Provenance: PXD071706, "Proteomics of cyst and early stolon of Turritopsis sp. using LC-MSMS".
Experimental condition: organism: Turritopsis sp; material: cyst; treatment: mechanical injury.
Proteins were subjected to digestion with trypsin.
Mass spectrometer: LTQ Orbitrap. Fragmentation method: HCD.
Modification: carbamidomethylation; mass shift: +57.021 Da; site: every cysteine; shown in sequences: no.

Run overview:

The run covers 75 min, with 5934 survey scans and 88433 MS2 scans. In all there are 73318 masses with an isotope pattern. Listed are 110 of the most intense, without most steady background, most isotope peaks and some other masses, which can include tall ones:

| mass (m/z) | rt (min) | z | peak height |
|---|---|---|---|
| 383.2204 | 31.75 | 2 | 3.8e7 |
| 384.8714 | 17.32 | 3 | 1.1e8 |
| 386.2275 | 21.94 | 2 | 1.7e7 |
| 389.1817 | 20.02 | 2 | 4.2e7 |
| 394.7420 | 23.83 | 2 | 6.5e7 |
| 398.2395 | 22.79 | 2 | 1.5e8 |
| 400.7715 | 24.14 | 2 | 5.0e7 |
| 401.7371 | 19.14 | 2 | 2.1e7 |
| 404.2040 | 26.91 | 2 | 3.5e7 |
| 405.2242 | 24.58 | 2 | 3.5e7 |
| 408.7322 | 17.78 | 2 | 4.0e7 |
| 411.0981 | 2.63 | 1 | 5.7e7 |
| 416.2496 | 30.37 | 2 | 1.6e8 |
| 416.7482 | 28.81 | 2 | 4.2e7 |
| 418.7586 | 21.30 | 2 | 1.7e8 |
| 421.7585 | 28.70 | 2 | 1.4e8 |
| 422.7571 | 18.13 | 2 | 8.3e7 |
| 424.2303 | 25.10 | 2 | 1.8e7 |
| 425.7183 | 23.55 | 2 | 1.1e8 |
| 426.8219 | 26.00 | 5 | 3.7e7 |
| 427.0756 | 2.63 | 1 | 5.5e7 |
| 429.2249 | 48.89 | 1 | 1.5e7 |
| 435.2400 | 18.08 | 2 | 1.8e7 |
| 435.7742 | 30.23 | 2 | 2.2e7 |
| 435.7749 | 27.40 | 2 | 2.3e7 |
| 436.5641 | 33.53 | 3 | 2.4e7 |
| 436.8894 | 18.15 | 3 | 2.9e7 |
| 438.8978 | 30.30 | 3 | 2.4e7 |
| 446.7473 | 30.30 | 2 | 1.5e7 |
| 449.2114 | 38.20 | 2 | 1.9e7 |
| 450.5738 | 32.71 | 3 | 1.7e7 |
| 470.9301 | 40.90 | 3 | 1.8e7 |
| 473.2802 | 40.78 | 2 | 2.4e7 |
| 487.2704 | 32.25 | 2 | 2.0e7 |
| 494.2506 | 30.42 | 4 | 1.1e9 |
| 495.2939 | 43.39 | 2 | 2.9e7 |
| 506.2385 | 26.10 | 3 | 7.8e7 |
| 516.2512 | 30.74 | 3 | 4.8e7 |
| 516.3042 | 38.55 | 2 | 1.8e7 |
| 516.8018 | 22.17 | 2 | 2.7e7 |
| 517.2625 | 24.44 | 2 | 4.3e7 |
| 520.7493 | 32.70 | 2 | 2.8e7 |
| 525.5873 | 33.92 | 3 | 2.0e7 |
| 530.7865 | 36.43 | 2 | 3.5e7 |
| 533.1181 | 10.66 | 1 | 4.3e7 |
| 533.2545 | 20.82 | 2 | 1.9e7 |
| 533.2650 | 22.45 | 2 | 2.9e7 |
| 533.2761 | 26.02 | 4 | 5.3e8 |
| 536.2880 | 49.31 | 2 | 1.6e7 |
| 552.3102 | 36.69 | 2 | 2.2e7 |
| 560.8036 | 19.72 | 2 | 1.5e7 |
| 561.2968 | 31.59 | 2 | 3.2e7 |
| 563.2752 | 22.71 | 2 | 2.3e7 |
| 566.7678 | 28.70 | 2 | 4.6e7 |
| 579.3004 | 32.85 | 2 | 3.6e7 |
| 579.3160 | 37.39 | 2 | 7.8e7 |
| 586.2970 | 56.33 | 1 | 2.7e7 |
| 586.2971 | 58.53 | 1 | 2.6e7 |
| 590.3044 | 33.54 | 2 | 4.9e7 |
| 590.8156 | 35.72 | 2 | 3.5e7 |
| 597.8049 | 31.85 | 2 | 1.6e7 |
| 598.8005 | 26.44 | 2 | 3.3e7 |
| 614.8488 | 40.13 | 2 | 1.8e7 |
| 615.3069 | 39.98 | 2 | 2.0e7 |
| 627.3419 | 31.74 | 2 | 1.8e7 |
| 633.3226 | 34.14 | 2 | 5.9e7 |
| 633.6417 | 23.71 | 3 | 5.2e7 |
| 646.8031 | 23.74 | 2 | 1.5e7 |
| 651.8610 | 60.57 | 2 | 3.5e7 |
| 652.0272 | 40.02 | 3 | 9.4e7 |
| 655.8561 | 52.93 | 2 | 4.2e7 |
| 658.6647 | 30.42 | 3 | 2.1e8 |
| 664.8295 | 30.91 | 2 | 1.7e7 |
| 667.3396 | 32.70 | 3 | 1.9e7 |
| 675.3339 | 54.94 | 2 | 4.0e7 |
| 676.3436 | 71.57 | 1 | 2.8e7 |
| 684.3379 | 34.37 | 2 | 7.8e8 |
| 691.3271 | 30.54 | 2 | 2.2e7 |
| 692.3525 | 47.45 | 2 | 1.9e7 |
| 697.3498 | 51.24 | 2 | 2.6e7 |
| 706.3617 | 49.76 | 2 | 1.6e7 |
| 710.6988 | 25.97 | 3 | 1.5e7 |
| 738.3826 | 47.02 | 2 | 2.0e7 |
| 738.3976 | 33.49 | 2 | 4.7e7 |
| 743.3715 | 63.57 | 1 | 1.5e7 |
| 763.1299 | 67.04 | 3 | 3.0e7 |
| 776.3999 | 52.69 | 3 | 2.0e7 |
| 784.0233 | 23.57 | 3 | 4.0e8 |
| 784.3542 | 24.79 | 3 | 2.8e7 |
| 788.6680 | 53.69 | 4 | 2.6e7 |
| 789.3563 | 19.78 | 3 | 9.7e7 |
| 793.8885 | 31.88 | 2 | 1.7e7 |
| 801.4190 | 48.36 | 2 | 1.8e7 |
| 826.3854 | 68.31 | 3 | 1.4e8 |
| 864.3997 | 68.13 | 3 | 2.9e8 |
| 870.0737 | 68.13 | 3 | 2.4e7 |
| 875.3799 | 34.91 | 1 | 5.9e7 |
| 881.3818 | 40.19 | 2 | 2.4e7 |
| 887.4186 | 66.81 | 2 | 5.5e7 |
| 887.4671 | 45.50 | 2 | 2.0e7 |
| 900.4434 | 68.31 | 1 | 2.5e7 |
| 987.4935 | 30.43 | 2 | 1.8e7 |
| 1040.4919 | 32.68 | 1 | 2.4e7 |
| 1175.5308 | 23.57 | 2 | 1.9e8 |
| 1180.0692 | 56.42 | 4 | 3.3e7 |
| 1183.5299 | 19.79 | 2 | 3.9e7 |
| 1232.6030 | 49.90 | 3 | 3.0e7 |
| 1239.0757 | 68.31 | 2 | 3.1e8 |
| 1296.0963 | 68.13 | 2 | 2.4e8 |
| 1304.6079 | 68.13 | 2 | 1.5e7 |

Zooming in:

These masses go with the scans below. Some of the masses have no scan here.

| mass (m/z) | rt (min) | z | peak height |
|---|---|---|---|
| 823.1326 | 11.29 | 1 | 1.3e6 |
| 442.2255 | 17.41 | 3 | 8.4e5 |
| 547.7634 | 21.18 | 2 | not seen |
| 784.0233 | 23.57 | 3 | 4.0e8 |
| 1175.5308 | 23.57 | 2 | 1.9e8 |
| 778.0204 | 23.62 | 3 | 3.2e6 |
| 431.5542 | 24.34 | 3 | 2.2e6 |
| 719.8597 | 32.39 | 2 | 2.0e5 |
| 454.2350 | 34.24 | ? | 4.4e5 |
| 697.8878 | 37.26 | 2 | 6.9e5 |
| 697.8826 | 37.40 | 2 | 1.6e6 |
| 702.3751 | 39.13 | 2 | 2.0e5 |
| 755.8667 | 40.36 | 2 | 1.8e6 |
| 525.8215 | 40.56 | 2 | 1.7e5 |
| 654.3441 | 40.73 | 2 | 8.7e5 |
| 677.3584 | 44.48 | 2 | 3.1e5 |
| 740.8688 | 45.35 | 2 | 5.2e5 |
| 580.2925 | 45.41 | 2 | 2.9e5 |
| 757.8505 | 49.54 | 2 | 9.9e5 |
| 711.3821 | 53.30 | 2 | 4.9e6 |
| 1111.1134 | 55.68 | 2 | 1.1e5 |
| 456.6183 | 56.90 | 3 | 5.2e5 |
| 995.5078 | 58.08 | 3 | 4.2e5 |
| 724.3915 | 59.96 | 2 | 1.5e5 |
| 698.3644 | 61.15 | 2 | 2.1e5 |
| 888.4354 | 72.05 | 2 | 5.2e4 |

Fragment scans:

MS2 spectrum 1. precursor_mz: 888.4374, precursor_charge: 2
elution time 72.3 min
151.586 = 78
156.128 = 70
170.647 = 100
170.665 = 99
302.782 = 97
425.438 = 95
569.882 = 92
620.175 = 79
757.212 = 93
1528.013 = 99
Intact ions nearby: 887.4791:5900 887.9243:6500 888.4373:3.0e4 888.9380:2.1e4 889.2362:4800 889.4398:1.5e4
Peak annotations: none
Peptide candidates: unassigned

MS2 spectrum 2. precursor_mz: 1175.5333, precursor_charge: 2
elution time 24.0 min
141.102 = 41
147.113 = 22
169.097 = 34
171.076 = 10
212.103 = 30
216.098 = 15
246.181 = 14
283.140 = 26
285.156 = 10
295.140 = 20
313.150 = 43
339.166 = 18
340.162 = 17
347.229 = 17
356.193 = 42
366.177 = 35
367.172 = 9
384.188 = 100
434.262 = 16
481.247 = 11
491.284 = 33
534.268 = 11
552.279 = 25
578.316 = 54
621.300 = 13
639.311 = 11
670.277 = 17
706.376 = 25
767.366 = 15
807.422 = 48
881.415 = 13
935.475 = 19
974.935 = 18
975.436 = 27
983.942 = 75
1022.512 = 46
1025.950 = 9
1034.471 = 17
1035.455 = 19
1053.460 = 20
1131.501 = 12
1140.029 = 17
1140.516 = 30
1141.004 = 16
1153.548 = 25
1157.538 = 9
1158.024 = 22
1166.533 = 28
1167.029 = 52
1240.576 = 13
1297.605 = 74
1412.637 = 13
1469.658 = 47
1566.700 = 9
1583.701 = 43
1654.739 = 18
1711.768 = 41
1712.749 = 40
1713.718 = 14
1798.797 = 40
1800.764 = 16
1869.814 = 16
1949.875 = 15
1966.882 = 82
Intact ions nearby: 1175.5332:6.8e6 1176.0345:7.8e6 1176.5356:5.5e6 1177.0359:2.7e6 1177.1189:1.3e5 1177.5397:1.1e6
Peak annotations: 147.11 = y1, 246.18 = y2, 347.23 = y3, 434.26 = y4, 491.28 = y5, 578.32 = y6, 706.38 = y7, 807.42 = y8, 935.48 = y9, 1022.51 = y10, 1153.55 = y11, 1240.58 = y12, 1297.61 = y13, 1412.64 = y14, 1469.66 = y15, 1583.70 = y16, 1654.74 = y17, 1711.77 = y18, 1798.80 = y19, 1869.81 = y20, 1966.88 = y21, 983.94 = y21 2+, 1034.47 = y22 2+, 1140.03 = y24 2+, 169.10 = b2, 283.14 = b3, 384.19 = b4, 481.25 = b5, 552.28 = b6, 639.31 = b7, 767.37 = b9, 881.42 = b10, 1053.46 = b12, 1949.88 = y21-NH3, 974.94 = y21-H2O 2+, 975.44 = y21-NH3 2+, 1025.95 = y22-NH3 2+, 1131.50 = y24-NH3 2+, 366.18 = b4-H2O, 534.27 = b6-H2O, 621.30 = b7-H2O, 1035.46 = b12-H2O, 141.10 = a2, 356.19 = a4, 1166.53 = parent-H2O 2+, 1167.03 = parent-NH3 2+, 212.10 = int. PN, 216.10 = int. NT, 295.14 = int. PNT-H2O, 313.15 = int. PNT
Peptide candidates: {"APNTPASGANGDGSMSQTQSGSTVK": "99%"}

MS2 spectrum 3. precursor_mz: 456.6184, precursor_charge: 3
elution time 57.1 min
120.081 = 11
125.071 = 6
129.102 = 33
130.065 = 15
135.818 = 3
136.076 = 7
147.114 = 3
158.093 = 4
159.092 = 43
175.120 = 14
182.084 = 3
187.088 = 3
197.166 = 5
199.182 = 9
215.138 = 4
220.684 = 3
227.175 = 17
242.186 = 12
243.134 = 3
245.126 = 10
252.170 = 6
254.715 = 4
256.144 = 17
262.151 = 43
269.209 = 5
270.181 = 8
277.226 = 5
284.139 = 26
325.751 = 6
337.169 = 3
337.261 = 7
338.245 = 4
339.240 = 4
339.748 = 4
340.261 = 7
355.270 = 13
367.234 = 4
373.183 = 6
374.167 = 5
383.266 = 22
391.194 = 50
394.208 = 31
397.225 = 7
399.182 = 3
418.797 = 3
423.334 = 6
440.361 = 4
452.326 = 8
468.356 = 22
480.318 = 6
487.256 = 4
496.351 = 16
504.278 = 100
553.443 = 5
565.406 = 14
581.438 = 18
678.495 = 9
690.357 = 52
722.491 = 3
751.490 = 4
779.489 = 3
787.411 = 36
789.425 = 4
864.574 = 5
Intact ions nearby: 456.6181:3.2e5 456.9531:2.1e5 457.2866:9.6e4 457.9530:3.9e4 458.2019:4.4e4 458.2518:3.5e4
Peak annotations: 175.12 = y1, 262.15 = y2, 391.19 = y3, 504.28 = y4, 690.36 = y5, 787.41 = y6, 394.21 = y6 2+, 242.19 = b2, 355.27 = b3, 468.36 = b4, 581.44 = b5, 678.50 = b6, 339.75 = b6 2+, 864.57 = b7, 158.09 = y1-NH3, 245.13 = y2-NH3, 373.18 = y3-H2O, 374.17 = y3-NH3, 487.26 = y4-NH3, 337.17 = y5-NH3 2+, 337.26 = b3-H2O, 338.25 = b3-NH3, 440.36 = a4, 553.44 = a5, 199.18 = int. LL-CO, 215.14 = int. LE-CO, 227.18 = int. LL, 243.13 = int. LE, 256.14 = int. PW-CO, 284.14 = int. PW, 340.26 = int. LLL, 397.23 = int. LPW, 159.09 = imm(W)
Peptide candidates: {"LKLLLPWLESR": "98%"}

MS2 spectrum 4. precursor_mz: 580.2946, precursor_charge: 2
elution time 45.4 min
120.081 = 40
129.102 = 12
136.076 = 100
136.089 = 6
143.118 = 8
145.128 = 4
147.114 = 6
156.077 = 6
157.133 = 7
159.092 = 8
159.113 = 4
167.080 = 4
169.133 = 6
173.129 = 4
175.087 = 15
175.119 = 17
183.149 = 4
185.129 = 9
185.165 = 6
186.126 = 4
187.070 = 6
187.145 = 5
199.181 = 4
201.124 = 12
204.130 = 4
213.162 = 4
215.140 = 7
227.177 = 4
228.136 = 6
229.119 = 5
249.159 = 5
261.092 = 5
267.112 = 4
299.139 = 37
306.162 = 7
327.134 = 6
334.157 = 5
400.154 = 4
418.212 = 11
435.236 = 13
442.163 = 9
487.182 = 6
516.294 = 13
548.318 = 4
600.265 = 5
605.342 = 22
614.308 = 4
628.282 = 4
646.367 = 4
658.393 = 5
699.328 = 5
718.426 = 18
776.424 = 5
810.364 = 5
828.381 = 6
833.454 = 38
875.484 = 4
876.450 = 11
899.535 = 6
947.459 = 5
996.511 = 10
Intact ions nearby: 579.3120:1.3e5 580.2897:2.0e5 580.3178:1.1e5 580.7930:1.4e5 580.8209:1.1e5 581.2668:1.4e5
Peak annotations: 175.12 = y1, 435.24 = y3, 548.32 = y4, 605.34 = y5, 718.43 = y6, 833.45 = y7, 996.51 = y8, 327.13 = b2, 442.16 = b3, 418.21 = y3-NH3, 299.14 = a2, 201.12 = int. DL-CO, 229.12 = int. DL, 136.08 = imm(Y)
Peptide candidates: {"YYDLGLPYR": "99%"}

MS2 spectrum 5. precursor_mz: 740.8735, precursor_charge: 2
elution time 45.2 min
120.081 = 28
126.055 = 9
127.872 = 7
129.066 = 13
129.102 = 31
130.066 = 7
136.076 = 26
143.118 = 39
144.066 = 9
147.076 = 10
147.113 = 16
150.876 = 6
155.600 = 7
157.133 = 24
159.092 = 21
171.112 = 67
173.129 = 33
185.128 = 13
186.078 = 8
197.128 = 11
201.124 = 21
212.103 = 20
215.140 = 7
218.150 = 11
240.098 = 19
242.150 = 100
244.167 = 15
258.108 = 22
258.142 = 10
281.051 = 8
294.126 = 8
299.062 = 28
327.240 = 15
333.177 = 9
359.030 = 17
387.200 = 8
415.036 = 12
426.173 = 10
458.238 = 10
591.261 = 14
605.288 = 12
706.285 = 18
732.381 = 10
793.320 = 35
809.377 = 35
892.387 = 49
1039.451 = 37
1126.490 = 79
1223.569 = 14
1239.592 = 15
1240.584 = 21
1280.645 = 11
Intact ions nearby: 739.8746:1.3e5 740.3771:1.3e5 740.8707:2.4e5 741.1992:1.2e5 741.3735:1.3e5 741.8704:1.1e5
Peak annotations: 147.11 = y1, 218.15 = y2, 333.18 = y3, 591.26 = y5, 706.29 = y6, 793.32 = y7, 892.39 = y8, 1039.45 = y9, 1126.49 = y10, 171.11 = b2, 242.15 = b3, 129.10 = y1-H2O, 201.12 = y2-NH3, 143.12 = a2, 157.13 = int. LA-CO, 185.13 = int. LA, 120.08 = imm(F)
Peptide candidates: {"GLAISFVSDEEDAK": "90%"}

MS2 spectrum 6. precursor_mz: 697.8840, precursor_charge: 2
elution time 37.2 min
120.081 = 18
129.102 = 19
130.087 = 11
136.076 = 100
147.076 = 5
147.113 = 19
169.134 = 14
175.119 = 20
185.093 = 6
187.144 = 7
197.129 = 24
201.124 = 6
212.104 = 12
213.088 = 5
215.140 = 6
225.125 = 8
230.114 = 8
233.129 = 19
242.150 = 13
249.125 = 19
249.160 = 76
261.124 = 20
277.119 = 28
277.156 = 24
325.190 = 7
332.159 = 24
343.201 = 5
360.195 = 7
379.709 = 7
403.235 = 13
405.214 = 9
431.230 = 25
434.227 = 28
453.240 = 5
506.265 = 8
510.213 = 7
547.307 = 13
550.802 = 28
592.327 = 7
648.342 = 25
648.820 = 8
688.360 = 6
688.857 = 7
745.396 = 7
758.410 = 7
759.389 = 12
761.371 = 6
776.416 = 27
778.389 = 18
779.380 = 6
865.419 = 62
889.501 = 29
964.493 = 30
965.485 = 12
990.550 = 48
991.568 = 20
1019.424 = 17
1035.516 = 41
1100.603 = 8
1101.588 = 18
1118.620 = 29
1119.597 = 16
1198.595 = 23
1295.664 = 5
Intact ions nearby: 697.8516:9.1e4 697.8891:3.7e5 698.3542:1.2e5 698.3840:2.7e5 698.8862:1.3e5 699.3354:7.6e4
Peak annotations: 147.11 = y1, 434.23 = y4, 547.31 = y5, 776.42 = y7, 889.50 = y8, 990.55 = y9, 1118.62 = y10, 277.16 = b2, 405.21 = b3, 506.27 = b4, 1119.60 = b10, 129.10 = y1-H2O, 130.09 = y1-NH3, 758.41 = y7-H2O, 759.39 = y7-NH3, 379.71 = y7-H2O 2+, 1100.60 = y10-H2O, 550.80 = y10-H2O 2+, 1101.59 = b10-H2O, 249.16 = a2, 187.14 = int. TL-CO, 197.13 = int. TL-H2O, 201.12 = int. IS, 212.10 = int. QT-H2O, 215.14 = int. TL, 230.11 = int. QT, 242.15 = int. LQ, 325.19 = int. LQT-H2O, 343.20 = int. LQT, 136.08 = imm(Y)
Peptide candidates: {"YLQTLQTISAEK": "99%"}

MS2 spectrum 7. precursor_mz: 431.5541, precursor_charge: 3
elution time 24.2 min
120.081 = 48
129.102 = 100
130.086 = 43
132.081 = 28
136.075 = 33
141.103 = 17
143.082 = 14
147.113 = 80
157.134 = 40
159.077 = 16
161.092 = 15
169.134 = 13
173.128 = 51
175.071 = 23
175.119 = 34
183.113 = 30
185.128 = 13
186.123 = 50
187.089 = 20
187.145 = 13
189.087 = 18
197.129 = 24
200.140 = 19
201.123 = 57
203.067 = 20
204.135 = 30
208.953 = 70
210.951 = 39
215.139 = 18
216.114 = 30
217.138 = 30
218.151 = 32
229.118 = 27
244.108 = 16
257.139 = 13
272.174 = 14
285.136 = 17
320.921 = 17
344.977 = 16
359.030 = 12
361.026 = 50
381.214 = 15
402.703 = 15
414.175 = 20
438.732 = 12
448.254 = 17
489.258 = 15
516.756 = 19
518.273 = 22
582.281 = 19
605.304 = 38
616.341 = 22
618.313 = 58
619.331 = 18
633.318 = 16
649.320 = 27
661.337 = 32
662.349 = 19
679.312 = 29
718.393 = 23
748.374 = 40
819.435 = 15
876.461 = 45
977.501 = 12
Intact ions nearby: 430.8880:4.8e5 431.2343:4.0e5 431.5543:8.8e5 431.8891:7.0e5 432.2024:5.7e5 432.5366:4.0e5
Peak annotations: 649.32 = y5, 748.37 = y6, 819.44 = y7, 876.46 = y8, 438.73 = y8 2+, 977.50 = y9, 489.26 = y9 2+, 229.12 = b2, 201.12 = a2, 120.08 = imm(F)
Peptide candidates: {"VESTGAVPEFKE": "55%"}

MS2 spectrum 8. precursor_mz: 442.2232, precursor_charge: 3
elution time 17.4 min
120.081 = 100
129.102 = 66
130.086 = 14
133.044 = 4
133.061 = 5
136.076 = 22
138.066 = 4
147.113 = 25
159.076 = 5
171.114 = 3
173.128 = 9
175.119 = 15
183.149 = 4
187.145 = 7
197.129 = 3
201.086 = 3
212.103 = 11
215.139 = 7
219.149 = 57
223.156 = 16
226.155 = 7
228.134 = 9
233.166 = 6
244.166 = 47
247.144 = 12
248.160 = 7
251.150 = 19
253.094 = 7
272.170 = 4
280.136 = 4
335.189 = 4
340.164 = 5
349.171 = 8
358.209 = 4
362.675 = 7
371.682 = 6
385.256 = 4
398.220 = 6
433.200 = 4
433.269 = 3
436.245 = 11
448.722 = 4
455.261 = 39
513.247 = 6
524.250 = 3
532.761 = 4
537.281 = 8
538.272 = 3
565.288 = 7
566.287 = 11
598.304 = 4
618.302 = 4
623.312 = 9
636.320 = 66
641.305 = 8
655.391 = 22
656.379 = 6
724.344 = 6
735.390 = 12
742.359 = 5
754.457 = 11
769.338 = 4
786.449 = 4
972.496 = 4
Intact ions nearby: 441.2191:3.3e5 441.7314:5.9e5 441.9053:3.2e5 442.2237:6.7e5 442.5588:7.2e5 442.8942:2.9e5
Peak annotations: 147.11 = y1, 244.17 = y2, 358.21 = y3, 455.26 = y4, 228.13 = y4 2+, 532.76 = y9 2+, 398.22 = b3, 513.25 = b4, 641.31 = b5, 742.36 = b6, 371.68 = b6 2+, 129.10 = y1-H2O, 130.09 = y1-NH3, 226.16 = y2-H2O, 566.29 = y5-NH3, 524.25 = y9-NH3 2+, 724.34 = b6-H2O, 362.68 = b6-H2O 2+, 233.17 = a2, 340.16 = int. QPN, 120.08 = imm(F)
Peptide candidates: {"FIHDQTQPNPK": "90%"}

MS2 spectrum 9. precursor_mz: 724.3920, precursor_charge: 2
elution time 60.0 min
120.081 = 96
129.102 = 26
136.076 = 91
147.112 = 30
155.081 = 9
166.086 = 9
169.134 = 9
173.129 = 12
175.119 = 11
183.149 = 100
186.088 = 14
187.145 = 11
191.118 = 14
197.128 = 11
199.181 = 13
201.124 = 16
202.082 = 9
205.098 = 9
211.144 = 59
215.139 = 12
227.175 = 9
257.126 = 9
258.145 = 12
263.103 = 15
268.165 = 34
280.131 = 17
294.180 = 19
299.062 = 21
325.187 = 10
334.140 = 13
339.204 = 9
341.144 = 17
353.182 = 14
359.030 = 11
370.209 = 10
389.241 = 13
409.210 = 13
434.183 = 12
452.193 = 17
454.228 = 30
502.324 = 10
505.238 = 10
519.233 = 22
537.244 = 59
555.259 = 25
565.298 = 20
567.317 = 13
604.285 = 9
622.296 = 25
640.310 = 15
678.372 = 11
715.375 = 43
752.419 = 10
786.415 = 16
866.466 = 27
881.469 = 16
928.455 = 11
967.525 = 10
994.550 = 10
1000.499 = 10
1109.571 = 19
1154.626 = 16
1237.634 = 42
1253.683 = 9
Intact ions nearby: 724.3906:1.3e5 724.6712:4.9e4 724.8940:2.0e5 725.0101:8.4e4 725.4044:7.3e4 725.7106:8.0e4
Peak annotations: 147.11 = y1, 389.24 = y3, 502.32 = y4, 752.42 = y6, 881.47 = y7, 994.55 = y8, 1109.57 = y9, 1237.63 = y11, 211.14 = b2, 268.17 = b3, 339.20 = b4, 454.23 = b5, 567.32 = b6, 129.10 = y1-H2O, 258.15 = y2-H2O, 928.46 = b9-H2O, 1154.63 = b11-H2O, 183.15 = a2, 715.38 = parent-H2O 2+, 199.18 = int. LL-CO, 227.18 = int. LL, 136.08 = imm(Y)
Peptide candidates: {"(+26)-LAGADIESYLLEK": "85%"}

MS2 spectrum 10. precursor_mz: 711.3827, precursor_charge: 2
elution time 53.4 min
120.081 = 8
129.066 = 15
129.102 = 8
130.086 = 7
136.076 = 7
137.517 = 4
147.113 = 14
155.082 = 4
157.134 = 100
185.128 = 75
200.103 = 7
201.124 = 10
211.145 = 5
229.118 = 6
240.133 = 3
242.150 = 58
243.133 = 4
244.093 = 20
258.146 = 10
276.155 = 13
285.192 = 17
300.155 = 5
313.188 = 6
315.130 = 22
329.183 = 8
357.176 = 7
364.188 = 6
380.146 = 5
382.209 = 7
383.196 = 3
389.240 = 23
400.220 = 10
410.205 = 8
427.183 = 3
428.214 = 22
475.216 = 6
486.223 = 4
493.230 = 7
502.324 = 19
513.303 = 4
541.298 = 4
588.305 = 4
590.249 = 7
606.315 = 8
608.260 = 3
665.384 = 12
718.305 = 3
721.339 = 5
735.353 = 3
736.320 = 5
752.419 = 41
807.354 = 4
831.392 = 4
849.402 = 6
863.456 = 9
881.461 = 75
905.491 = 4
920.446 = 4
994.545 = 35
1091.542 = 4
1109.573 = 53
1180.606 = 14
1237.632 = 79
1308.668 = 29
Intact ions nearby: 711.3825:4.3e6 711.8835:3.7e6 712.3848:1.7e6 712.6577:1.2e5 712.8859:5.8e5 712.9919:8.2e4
Relative to scan 9, the neutral mass is about 26.02 Da lighter. Shared peaks include scan 9's y1, y3, y4, y6, y7, y8, y9 and y11. Shifted by that mass: scan 9's b2 to 185.13, b3 to 242.15, b4 to 313.19, b5 to 428.21, b6 to 541.30.
Peak annotations: 147.11 = y1, 276.16 = y2, 389.24 = y3, 502.32 = y4, 665.38 = y5, 752.42 = y6, 881.46 = y7, 994.55 = y8, 1109.57 = y9, 1180.61 = y10, 1237.63 = y11, 1308.67 = y12, 185.13 = b2, 242.15 = b3, 313.19 = b4, 428.21 = b5, 541.30 = b6, 129.10 = y1-H2O, 130.09 = y1-NH3, 258.15 = y2-H2O, 863.46 = y7-H2O, 410.21 = b5-H2O, 157.13 = a2, 285.19 = a4, 400.22 = a5, 513.30 = a6, 129.07 = int. AG, 200.10 = int. AGA, 201.12 = int. DI-CO, 229.12 = int. DI, 243.13 = int. IE, 244.09 = int. GAD, 300.16 = int. ADI, 315.13 = int. AGAD, 357.18 = int. GADI, 364.19 = int. SYL, 380.15 = int. ESY, 493.23 = int. IESY, 136.08 = imm(Y)
Peptide candidates: {"LAGADIESYLLEK": "99%"}

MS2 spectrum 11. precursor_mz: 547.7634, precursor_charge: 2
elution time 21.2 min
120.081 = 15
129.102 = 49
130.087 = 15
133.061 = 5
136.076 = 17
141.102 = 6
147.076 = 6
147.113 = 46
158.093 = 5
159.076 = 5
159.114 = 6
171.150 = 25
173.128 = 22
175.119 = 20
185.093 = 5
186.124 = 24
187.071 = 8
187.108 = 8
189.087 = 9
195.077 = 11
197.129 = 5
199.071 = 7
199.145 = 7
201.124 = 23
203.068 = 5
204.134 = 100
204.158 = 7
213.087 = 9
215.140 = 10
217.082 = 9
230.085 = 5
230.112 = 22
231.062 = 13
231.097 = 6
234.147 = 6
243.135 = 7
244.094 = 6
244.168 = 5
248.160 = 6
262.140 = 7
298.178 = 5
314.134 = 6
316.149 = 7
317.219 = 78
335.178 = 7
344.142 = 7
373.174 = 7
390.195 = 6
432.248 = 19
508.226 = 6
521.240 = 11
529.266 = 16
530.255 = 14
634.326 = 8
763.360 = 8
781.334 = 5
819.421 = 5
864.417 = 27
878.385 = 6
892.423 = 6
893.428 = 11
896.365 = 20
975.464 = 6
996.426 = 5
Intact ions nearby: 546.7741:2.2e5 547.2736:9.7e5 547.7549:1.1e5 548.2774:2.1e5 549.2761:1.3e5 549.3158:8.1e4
Peak annotations: 147.11 = y1, 262.14 = y2, 390.20 = y3, 521.24 = y4, 634.33 = y5, 763.36 = y6, 864.42 = y7, 230.11 = b2, 129.10 = y1-H2O, 130.09 = y1-NH3, 373.17 = y3-NH3, 975.46 = y8-NH3, 213.09 = b2-NH3, 314.13 = b3-NH3
Peptide candidates: {"TQTELMQDK isolated at M+1": "95%"}

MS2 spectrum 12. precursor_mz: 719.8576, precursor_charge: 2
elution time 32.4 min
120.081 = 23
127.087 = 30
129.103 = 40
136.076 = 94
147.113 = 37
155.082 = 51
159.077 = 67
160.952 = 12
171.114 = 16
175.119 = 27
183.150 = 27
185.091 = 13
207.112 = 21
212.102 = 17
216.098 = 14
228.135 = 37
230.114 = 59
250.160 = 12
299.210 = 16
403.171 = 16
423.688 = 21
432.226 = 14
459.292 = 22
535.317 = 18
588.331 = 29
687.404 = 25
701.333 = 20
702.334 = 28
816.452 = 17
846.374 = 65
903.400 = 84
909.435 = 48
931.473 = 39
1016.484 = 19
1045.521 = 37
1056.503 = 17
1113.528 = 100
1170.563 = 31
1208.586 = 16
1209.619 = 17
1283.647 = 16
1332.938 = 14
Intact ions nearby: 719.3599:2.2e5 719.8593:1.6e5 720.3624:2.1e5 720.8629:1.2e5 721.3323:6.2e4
Peak annotations: 147.11 = y1, 459.29 = y4, 588.33 = y5, 687.40 = y6, 816.45 = y7, 931.47 = y8, 1045.52 = y9, 1208.59 = y10, 159.08 = b2, 230.11 = b3, 129.10 = y1-H2O, 212.10 = b3-H2O, 136.08 = imm(Y)
Peptide candidates: {"TGAYNDEVEAQLK isolated at M+1": "90%"}

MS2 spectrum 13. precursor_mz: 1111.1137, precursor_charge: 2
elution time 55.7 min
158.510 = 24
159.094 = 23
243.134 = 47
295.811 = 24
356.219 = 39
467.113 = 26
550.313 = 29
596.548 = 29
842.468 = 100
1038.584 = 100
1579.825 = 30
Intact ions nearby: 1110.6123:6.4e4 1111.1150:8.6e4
Peak annotations: 1038.58 = y9, 1579.83 = y15, 243.13 = b2, 356.22 = b3
Peptide candidates: {"ELIITAGGENIAPIPIEDNIK isolated at M+1": "60%"}

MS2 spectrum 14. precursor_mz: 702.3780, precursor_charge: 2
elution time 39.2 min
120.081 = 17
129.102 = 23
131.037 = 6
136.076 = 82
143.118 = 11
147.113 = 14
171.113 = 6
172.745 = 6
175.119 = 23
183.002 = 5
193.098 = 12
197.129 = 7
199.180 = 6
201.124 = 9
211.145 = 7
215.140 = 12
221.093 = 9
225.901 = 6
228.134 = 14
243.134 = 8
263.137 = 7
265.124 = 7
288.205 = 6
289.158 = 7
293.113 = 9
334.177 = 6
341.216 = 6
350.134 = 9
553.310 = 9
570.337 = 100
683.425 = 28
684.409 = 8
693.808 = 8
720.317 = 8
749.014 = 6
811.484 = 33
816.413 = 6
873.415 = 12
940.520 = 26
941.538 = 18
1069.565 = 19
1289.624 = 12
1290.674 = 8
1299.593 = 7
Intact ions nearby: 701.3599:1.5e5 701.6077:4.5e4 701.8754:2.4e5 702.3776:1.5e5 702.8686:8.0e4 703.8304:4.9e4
Peak annotations: 175.12 = y1, 288.21 = y2, 570.34 = y5, 683.43 = y6, 811.48 = y7, 940.52 = y8, 1069.57 = y9, 171.11 = b2, 334.18 = b3, 720.32 = b6, 553.31 = y5-NH3, 143.12 = a2, 193.10 = int. GY-CO, 211.15 = int. IP, 221.09 = int. GY, 293.11 = int. YE, 350.13 = int. GYE, 136.08 = imm(Y)
Peptide candidates: {"IGYEEQIPGQLR isolated at M+1": "99%"}

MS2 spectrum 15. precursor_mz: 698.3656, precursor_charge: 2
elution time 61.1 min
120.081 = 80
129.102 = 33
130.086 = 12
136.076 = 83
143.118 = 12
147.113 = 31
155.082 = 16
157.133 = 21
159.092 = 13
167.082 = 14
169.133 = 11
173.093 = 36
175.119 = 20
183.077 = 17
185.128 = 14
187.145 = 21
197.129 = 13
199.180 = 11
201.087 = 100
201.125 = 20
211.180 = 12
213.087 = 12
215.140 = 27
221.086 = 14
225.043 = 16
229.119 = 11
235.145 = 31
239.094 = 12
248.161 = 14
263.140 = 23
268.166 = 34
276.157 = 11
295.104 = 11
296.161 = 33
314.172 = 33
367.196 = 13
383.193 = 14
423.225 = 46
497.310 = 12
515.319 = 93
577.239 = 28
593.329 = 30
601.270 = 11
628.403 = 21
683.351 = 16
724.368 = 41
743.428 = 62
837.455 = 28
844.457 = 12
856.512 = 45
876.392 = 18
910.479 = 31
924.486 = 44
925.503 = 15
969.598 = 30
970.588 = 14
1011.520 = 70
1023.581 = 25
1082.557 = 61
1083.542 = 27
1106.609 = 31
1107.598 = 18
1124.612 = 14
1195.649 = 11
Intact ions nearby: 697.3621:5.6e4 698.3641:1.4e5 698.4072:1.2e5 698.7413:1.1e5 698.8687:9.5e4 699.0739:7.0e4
Peak annotations: 147.11 = y1, 276.16 = y2, 423.23 = y3, 593.33 = y5, 724.37 = y6, 837.46 = y7, 924.49 = y8, 1011.52 = y9, 1082.56 = y10, 1195.65 = y11, 201.09 = b2, 314.17 = b3, 129.10 = y1-H2O, 130.09 = y1-NH3, 183.08 = b2-H2O, 296.16 = b3-H2O, 367.20 = b4-H2O, 173.09 = a2, 120.08 = imm(F)
Peptide candidates: {"EALASSLMGIFEK": "75%", "EALASSLMGLFEK": "20%"}
I/L variants: identical fragment masses.

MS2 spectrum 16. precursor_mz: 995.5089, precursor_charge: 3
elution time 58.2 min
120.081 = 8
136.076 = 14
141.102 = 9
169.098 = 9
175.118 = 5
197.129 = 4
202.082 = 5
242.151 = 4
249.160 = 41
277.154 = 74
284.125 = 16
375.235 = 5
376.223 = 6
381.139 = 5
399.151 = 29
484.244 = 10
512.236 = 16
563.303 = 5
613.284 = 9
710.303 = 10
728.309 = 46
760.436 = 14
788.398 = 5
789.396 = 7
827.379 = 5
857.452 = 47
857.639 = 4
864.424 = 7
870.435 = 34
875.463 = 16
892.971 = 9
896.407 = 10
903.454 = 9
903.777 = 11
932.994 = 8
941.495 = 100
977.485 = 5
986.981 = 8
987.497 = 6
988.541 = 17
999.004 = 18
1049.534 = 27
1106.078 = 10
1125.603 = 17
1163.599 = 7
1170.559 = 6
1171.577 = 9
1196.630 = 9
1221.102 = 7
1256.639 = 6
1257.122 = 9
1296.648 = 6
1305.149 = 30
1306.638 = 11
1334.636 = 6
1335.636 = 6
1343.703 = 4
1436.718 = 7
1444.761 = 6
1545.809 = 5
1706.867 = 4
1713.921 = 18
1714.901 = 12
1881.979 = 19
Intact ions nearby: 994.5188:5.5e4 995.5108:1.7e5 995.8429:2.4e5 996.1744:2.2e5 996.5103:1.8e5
Peak annotations: 175.12 = y1, 375.24 = y3, 760.44 = y7, 875.46 = y8, 988.54 = y9, 1125.60 = y10, 563.30 = y10 2+, 1196.63 = y11, 1343.70 = y12, 1444.76 = y13, 1545.81 = y14, 1713.92 = y16, 857.45 = y16 2+, 892.97 = y17 2+, 1881.98 = y18, 941.50 = y18 2+, 1049.53 = y20 2+, 1106.08 = y21 2+, 1163.60 = y22 2+, 1221.10 = y23 2+, 1256.64 = y24 2+, 1305.15 = y25 2+, 870.44 = y25 3+, 903.45 = y26 3+, 277.15 = b2, 376.22 = b3, 999.00 = b19 2+, 932.99 = y18-NH3 2+, 1296.65 = b25-H2O 2+, 249.16 = a2, 141.10 = int. PA-CO, 169.10 = int. PA, 197.13 = int. VP, 284.13 = int. PAD, 399.15 = int. PADD, 512.24 = int. PADDL, 613.28 = int. PADDLT, 120.08 = imm(F), 136.08 = imm(Y)
Peptide candidates: {"IYVPADDLTDPAPATTFAHLDANTVLSR": "99%"}

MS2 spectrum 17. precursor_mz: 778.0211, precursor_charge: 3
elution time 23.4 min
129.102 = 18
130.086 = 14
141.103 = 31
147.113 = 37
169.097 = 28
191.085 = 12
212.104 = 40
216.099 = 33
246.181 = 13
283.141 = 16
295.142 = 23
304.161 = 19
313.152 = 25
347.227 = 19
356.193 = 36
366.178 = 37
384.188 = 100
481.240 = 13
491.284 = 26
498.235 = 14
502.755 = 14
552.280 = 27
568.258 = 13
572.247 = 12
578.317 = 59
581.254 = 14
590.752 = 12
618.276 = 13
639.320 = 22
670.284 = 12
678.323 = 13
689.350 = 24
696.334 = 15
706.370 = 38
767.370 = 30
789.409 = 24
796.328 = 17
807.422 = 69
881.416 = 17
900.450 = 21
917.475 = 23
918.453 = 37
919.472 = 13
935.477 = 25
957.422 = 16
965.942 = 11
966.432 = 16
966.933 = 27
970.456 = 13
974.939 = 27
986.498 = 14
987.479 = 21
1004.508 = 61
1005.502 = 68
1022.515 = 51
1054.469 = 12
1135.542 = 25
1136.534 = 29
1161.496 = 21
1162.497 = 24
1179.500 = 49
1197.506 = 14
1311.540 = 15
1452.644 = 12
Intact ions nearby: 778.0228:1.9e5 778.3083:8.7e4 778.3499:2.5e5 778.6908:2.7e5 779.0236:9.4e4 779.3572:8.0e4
Peak annotations: none
Peptide candidates: no confident match

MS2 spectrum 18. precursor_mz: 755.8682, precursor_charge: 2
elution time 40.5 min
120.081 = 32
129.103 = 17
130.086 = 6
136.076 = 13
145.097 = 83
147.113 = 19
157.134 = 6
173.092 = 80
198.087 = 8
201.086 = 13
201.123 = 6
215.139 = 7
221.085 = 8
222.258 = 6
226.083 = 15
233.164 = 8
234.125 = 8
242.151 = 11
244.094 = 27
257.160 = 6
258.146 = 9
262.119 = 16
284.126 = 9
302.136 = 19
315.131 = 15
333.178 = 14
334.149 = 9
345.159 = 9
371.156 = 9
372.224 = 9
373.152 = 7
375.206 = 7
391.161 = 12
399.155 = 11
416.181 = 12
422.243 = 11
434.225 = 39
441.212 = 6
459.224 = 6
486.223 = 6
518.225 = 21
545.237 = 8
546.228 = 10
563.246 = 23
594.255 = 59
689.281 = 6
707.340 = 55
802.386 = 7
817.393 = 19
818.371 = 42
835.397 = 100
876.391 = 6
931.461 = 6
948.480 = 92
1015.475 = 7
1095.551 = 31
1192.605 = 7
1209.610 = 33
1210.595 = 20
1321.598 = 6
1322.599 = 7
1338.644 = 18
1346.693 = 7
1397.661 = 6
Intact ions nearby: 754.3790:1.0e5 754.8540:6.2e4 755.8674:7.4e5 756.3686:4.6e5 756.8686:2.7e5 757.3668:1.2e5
Peak annotations: 147.11 = y1, 333.18 = y3, 434.23 = y4, 594.26 = y5, 707.34 = y6, 948.48 = y8, 1095.55 = y9, 1209.61 = y10, 1338.64 = y11, 173.09 = b2, 302.14 = b3, 416.18 = b4, 563.25 = b5, 129.10 = y1-H2O, 130.09 = y1-NH3, 258.15 = y2-H2O, 931.46 = y8-NH3, 1321.60 = y11-NH3, 284.13 = b3-H2O, 399.16 = b4-NH3, 545.24 = b5-H2O, 546.23 = b5-NH3, 145.10 = a2, 201.09 = int. AE, 226.08 = int. EN-H2O, 234.13 = int. NF-CO, 244.09 = int. EN, 262.12 = int. NF, 315.13 = int. AEN, 345.16 = int. ALC, 373.15 = int. ENF-H2O, 391.16 = int. ENF, 120.08 = imm(F), 1322.60 = y11-NH3 13C
Peptide candidates: {"TAENFR(me)ALCTGEK": "85%"}

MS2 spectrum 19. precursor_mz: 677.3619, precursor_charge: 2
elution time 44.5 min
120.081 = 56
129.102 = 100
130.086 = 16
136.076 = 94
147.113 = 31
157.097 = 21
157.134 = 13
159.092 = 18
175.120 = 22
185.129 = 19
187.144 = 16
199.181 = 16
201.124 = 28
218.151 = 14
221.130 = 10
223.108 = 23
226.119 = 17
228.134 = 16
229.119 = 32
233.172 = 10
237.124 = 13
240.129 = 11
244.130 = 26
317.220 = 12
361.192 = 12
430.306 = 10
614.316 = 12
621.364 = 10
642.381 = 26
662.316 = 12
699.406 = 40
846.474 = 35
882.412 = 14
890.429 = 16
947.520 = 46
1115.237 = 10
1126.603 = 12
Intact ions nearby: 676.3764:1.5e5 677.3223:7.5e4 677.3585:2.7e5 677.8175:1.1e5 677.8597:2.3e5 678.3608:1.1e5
Peak annotations: 147.11 = y1, 218.15 = y2, 317.22 = y3, 430.31 = y4, 642.38 = y6, 699.41 = y7, 846.47 = y8, 947.52 = y9, 157.10 = b2, 244.13 = b3, 130.09 = y1-NH3, 201.12 = y2-NH3, 226.12 = b3-H2O, 129.10 = a2, 229.12 = int. DI, 120.08 = imm(F), 136.08 = imm(Y)
Peptide candidates: {"GVSYTFGPDIVAK": "99%"}

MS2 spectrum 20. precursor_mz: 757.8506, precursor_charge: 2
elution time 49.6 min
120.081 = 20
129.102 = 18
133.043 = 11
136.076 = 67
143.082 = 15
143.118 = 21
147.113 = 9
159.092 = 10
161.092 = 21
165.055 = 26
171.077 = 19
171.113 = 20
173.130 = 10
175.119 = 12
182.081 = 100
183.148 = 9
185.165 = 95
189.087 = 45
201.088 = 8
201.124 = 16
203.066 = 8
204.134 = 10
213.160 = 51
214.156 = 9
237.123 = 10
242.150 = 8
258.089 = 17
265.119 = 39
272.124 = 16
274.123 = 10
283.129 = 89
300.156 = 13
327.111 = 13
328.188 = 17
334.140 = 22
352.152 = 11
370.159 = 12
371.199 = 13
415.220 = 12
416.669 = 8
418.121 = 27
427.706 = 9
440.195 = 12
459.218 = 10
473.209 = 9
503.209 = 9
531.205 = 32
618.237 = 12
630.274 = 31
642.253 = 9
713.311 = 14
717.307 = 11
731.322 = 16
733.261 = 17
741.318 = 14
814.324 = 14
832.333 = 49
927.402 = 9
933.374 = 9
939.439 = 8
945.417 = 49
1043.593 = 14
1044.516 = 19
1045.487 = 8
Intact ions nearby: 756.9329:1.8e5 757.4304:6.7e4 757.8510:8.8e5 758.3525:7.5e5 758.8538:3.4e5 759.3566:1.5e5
Peak annotations: 182.08 = y1, 283.13 = y2, 370.16 = y3, 213.16 = b2, 328.19 = b3, 415.22 = b4, 832.33 = b7, 945.42 = b8, 265.12 = y2-H2O, 352.15 = y3-H2O, 814.32 = b7-H2O, 927.40 = b8-H2O, 185.17 = a2, 161.09 = int. TS-CO, 171.08 = int. TS-H2O, 173.13 = int. VT-CO, 189.09 = int. TS, 201.12 = int. VT, 203.07 = int. DS, 258.09 = int. PC, 274.12 = int. CI, 418.12 = int. PCC, 531.21 = int. PCCI, 630.27 = int. PCCIV, 731.32 = int. PCCIVT, 133.04 = imm(C(cam)), 136.08 = imm(Y)
Peptide candidates: {"LVDSPCCIVTSTY": "99%"}

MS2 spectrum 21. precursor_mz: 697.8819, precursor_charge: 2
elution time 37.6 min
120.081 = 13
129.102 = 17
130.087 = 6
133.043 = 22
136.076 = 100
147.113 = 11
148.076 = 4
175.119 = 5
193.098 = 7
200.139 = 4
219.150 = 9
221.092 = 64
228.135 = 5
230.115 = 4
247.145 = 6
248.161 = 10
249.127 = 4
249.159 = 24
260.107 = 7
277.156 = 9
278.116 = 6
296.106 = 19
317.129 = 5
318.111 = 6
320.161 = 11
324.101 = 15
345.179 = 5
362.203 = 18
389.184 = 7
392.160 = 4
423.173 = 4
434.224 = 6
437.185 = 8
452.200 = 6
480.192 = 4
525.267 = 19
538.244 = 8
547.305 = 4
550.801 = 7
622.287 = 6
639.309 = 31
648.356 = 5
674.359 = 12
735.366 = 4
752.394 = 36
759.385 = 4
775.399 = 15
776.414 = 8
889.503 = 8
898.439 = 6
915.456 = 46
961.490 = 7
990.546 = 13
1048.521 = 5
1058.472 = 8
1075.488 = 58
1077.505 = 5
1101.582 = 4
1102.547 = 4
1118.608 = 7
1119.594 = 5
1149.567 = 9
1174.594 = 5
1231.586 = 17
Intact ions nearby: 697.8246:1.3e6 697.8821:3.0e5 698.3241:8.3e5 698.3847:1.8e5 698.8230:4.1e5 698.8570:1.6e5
Same precursor as scan 6 and at about the same time. Shared peaks include scan 6's b10, y1, y4, y5, y7, y8, y9 and y10.
Peak annotations: 147.11 = y1, 434.22 = y4, 547.31 = y5, 648.36 = y6, 776.41 = y7, 889.50 = y8, 990.55 = y9, 1118.61 = y10, 277.16 = b2, 1119.59 = b10, 129.10 = y1-H2O, 130.09 = y1-NH3, 759.39 = y7-NH3, 550.80 = y10-H2O 2+, 1101.58 = b10-H2O, 249.16 = a2, 136.08 = imm(Y)
Peptide candidates: {"YLQTLQTISAEK": "99%"}

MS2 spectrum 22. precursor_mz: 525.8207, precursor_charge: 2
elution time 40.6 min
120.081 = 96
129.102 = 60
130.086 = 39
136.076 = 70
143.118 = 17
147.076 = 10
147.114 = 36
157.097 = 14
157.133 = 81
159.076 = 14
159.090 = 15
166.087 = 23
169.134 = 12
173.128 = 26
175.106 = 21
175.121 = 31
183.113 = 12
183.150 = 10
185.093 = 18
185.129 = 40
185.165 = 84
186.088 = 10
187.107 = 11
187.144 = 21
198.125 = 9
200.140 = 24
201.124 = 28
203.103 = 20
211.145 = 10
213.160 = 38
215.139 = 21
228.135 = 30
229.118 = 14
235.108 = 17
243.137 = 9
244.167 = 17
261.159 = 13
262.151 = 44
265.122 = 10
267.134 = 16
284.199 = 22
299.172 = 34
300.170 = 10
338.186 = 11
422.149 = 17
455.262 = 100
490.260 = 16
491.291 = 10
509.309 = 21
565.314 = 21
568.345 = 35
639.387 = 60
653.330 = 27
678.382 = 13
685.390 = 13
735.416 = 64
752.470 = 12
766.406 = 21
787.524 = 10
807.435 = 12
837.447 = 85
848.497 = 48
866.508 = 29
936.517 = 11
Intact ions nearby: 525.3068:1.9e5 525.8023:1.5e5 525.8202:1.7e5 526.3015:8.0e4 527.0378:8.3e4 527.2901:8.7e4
Peak annotations: 147.11 = y1, 244.17 = y2, 455.26 = y5, 228.14 = y5 2+, 568.35 = y6, 639.39 = y7, 752.47 = y8, 866.51 = y9, 185.13 = b2, 299.17 = b3, 129.10 = y1-H2O, 130.09 = y1-NH3, 157.13 = a2
Peptide candidates: {"ALNLAIPGGPK": "99%"}

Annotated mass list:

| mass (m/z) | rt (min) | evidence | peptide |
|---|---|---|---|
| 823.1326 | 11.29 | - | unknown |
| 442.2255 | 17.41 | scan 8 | FIHDQTQPNPK |
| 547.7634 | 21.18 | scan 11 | TQTELMQDK isolated at M+1 |
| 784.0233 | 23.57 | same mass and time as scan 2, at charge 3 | APNTPASGANGDGSMSQTQSGSTVK |
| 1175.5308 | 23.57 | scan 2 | APNTPASGANGDGSMSQTQSGSTVK |
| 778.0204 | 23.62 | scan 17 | unknown |
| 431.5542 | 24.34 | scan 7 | VESTGAVPEFKE (uncertain) |
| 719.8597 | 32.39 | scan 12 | TGAYNDEVEAQLK isolated at M+1 |
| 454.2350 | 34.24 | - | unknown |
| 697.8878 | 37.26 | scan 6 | YLQTLQTISAEK |
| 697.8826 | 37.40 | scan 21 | YLQTLQTISAEK |
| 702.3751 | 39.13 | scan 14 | IGYEEQIPGQLR isolated at M+1 |
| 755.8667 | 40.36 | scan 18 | TAENFR(me)ALCTGEK |
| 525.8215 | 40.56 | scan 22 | ALNLAIPGGPK |
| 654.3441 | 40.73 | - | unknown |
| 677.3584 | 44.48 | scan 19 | GVSYTFGPDIVAK |
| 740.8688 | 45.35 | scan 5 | GLAISFVSDEEDAK |
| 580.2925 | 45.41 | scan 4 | YYDLGLPYR |
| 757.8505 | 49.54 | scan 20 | LVDSPCCIVTSTY |
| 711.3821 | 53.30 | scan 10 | LAGADIESYLLEK |
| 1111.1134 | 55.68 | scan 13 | ELIITAGGENIAPIPIEDNIK isolated at M+1 (uncertain) |
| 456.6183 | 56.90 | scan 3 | LKLLLPWLESR |
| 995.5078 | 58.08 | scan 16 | IYVPADDLTDPAPATTFAHLDANTVLSR |
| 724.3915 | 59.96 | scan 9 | (+26)-LAGADIESYLLEK |
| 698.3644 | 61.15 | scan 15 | EALASSLMGIFEK (I or L uncertain) |
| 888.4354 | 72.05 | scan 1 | unknown |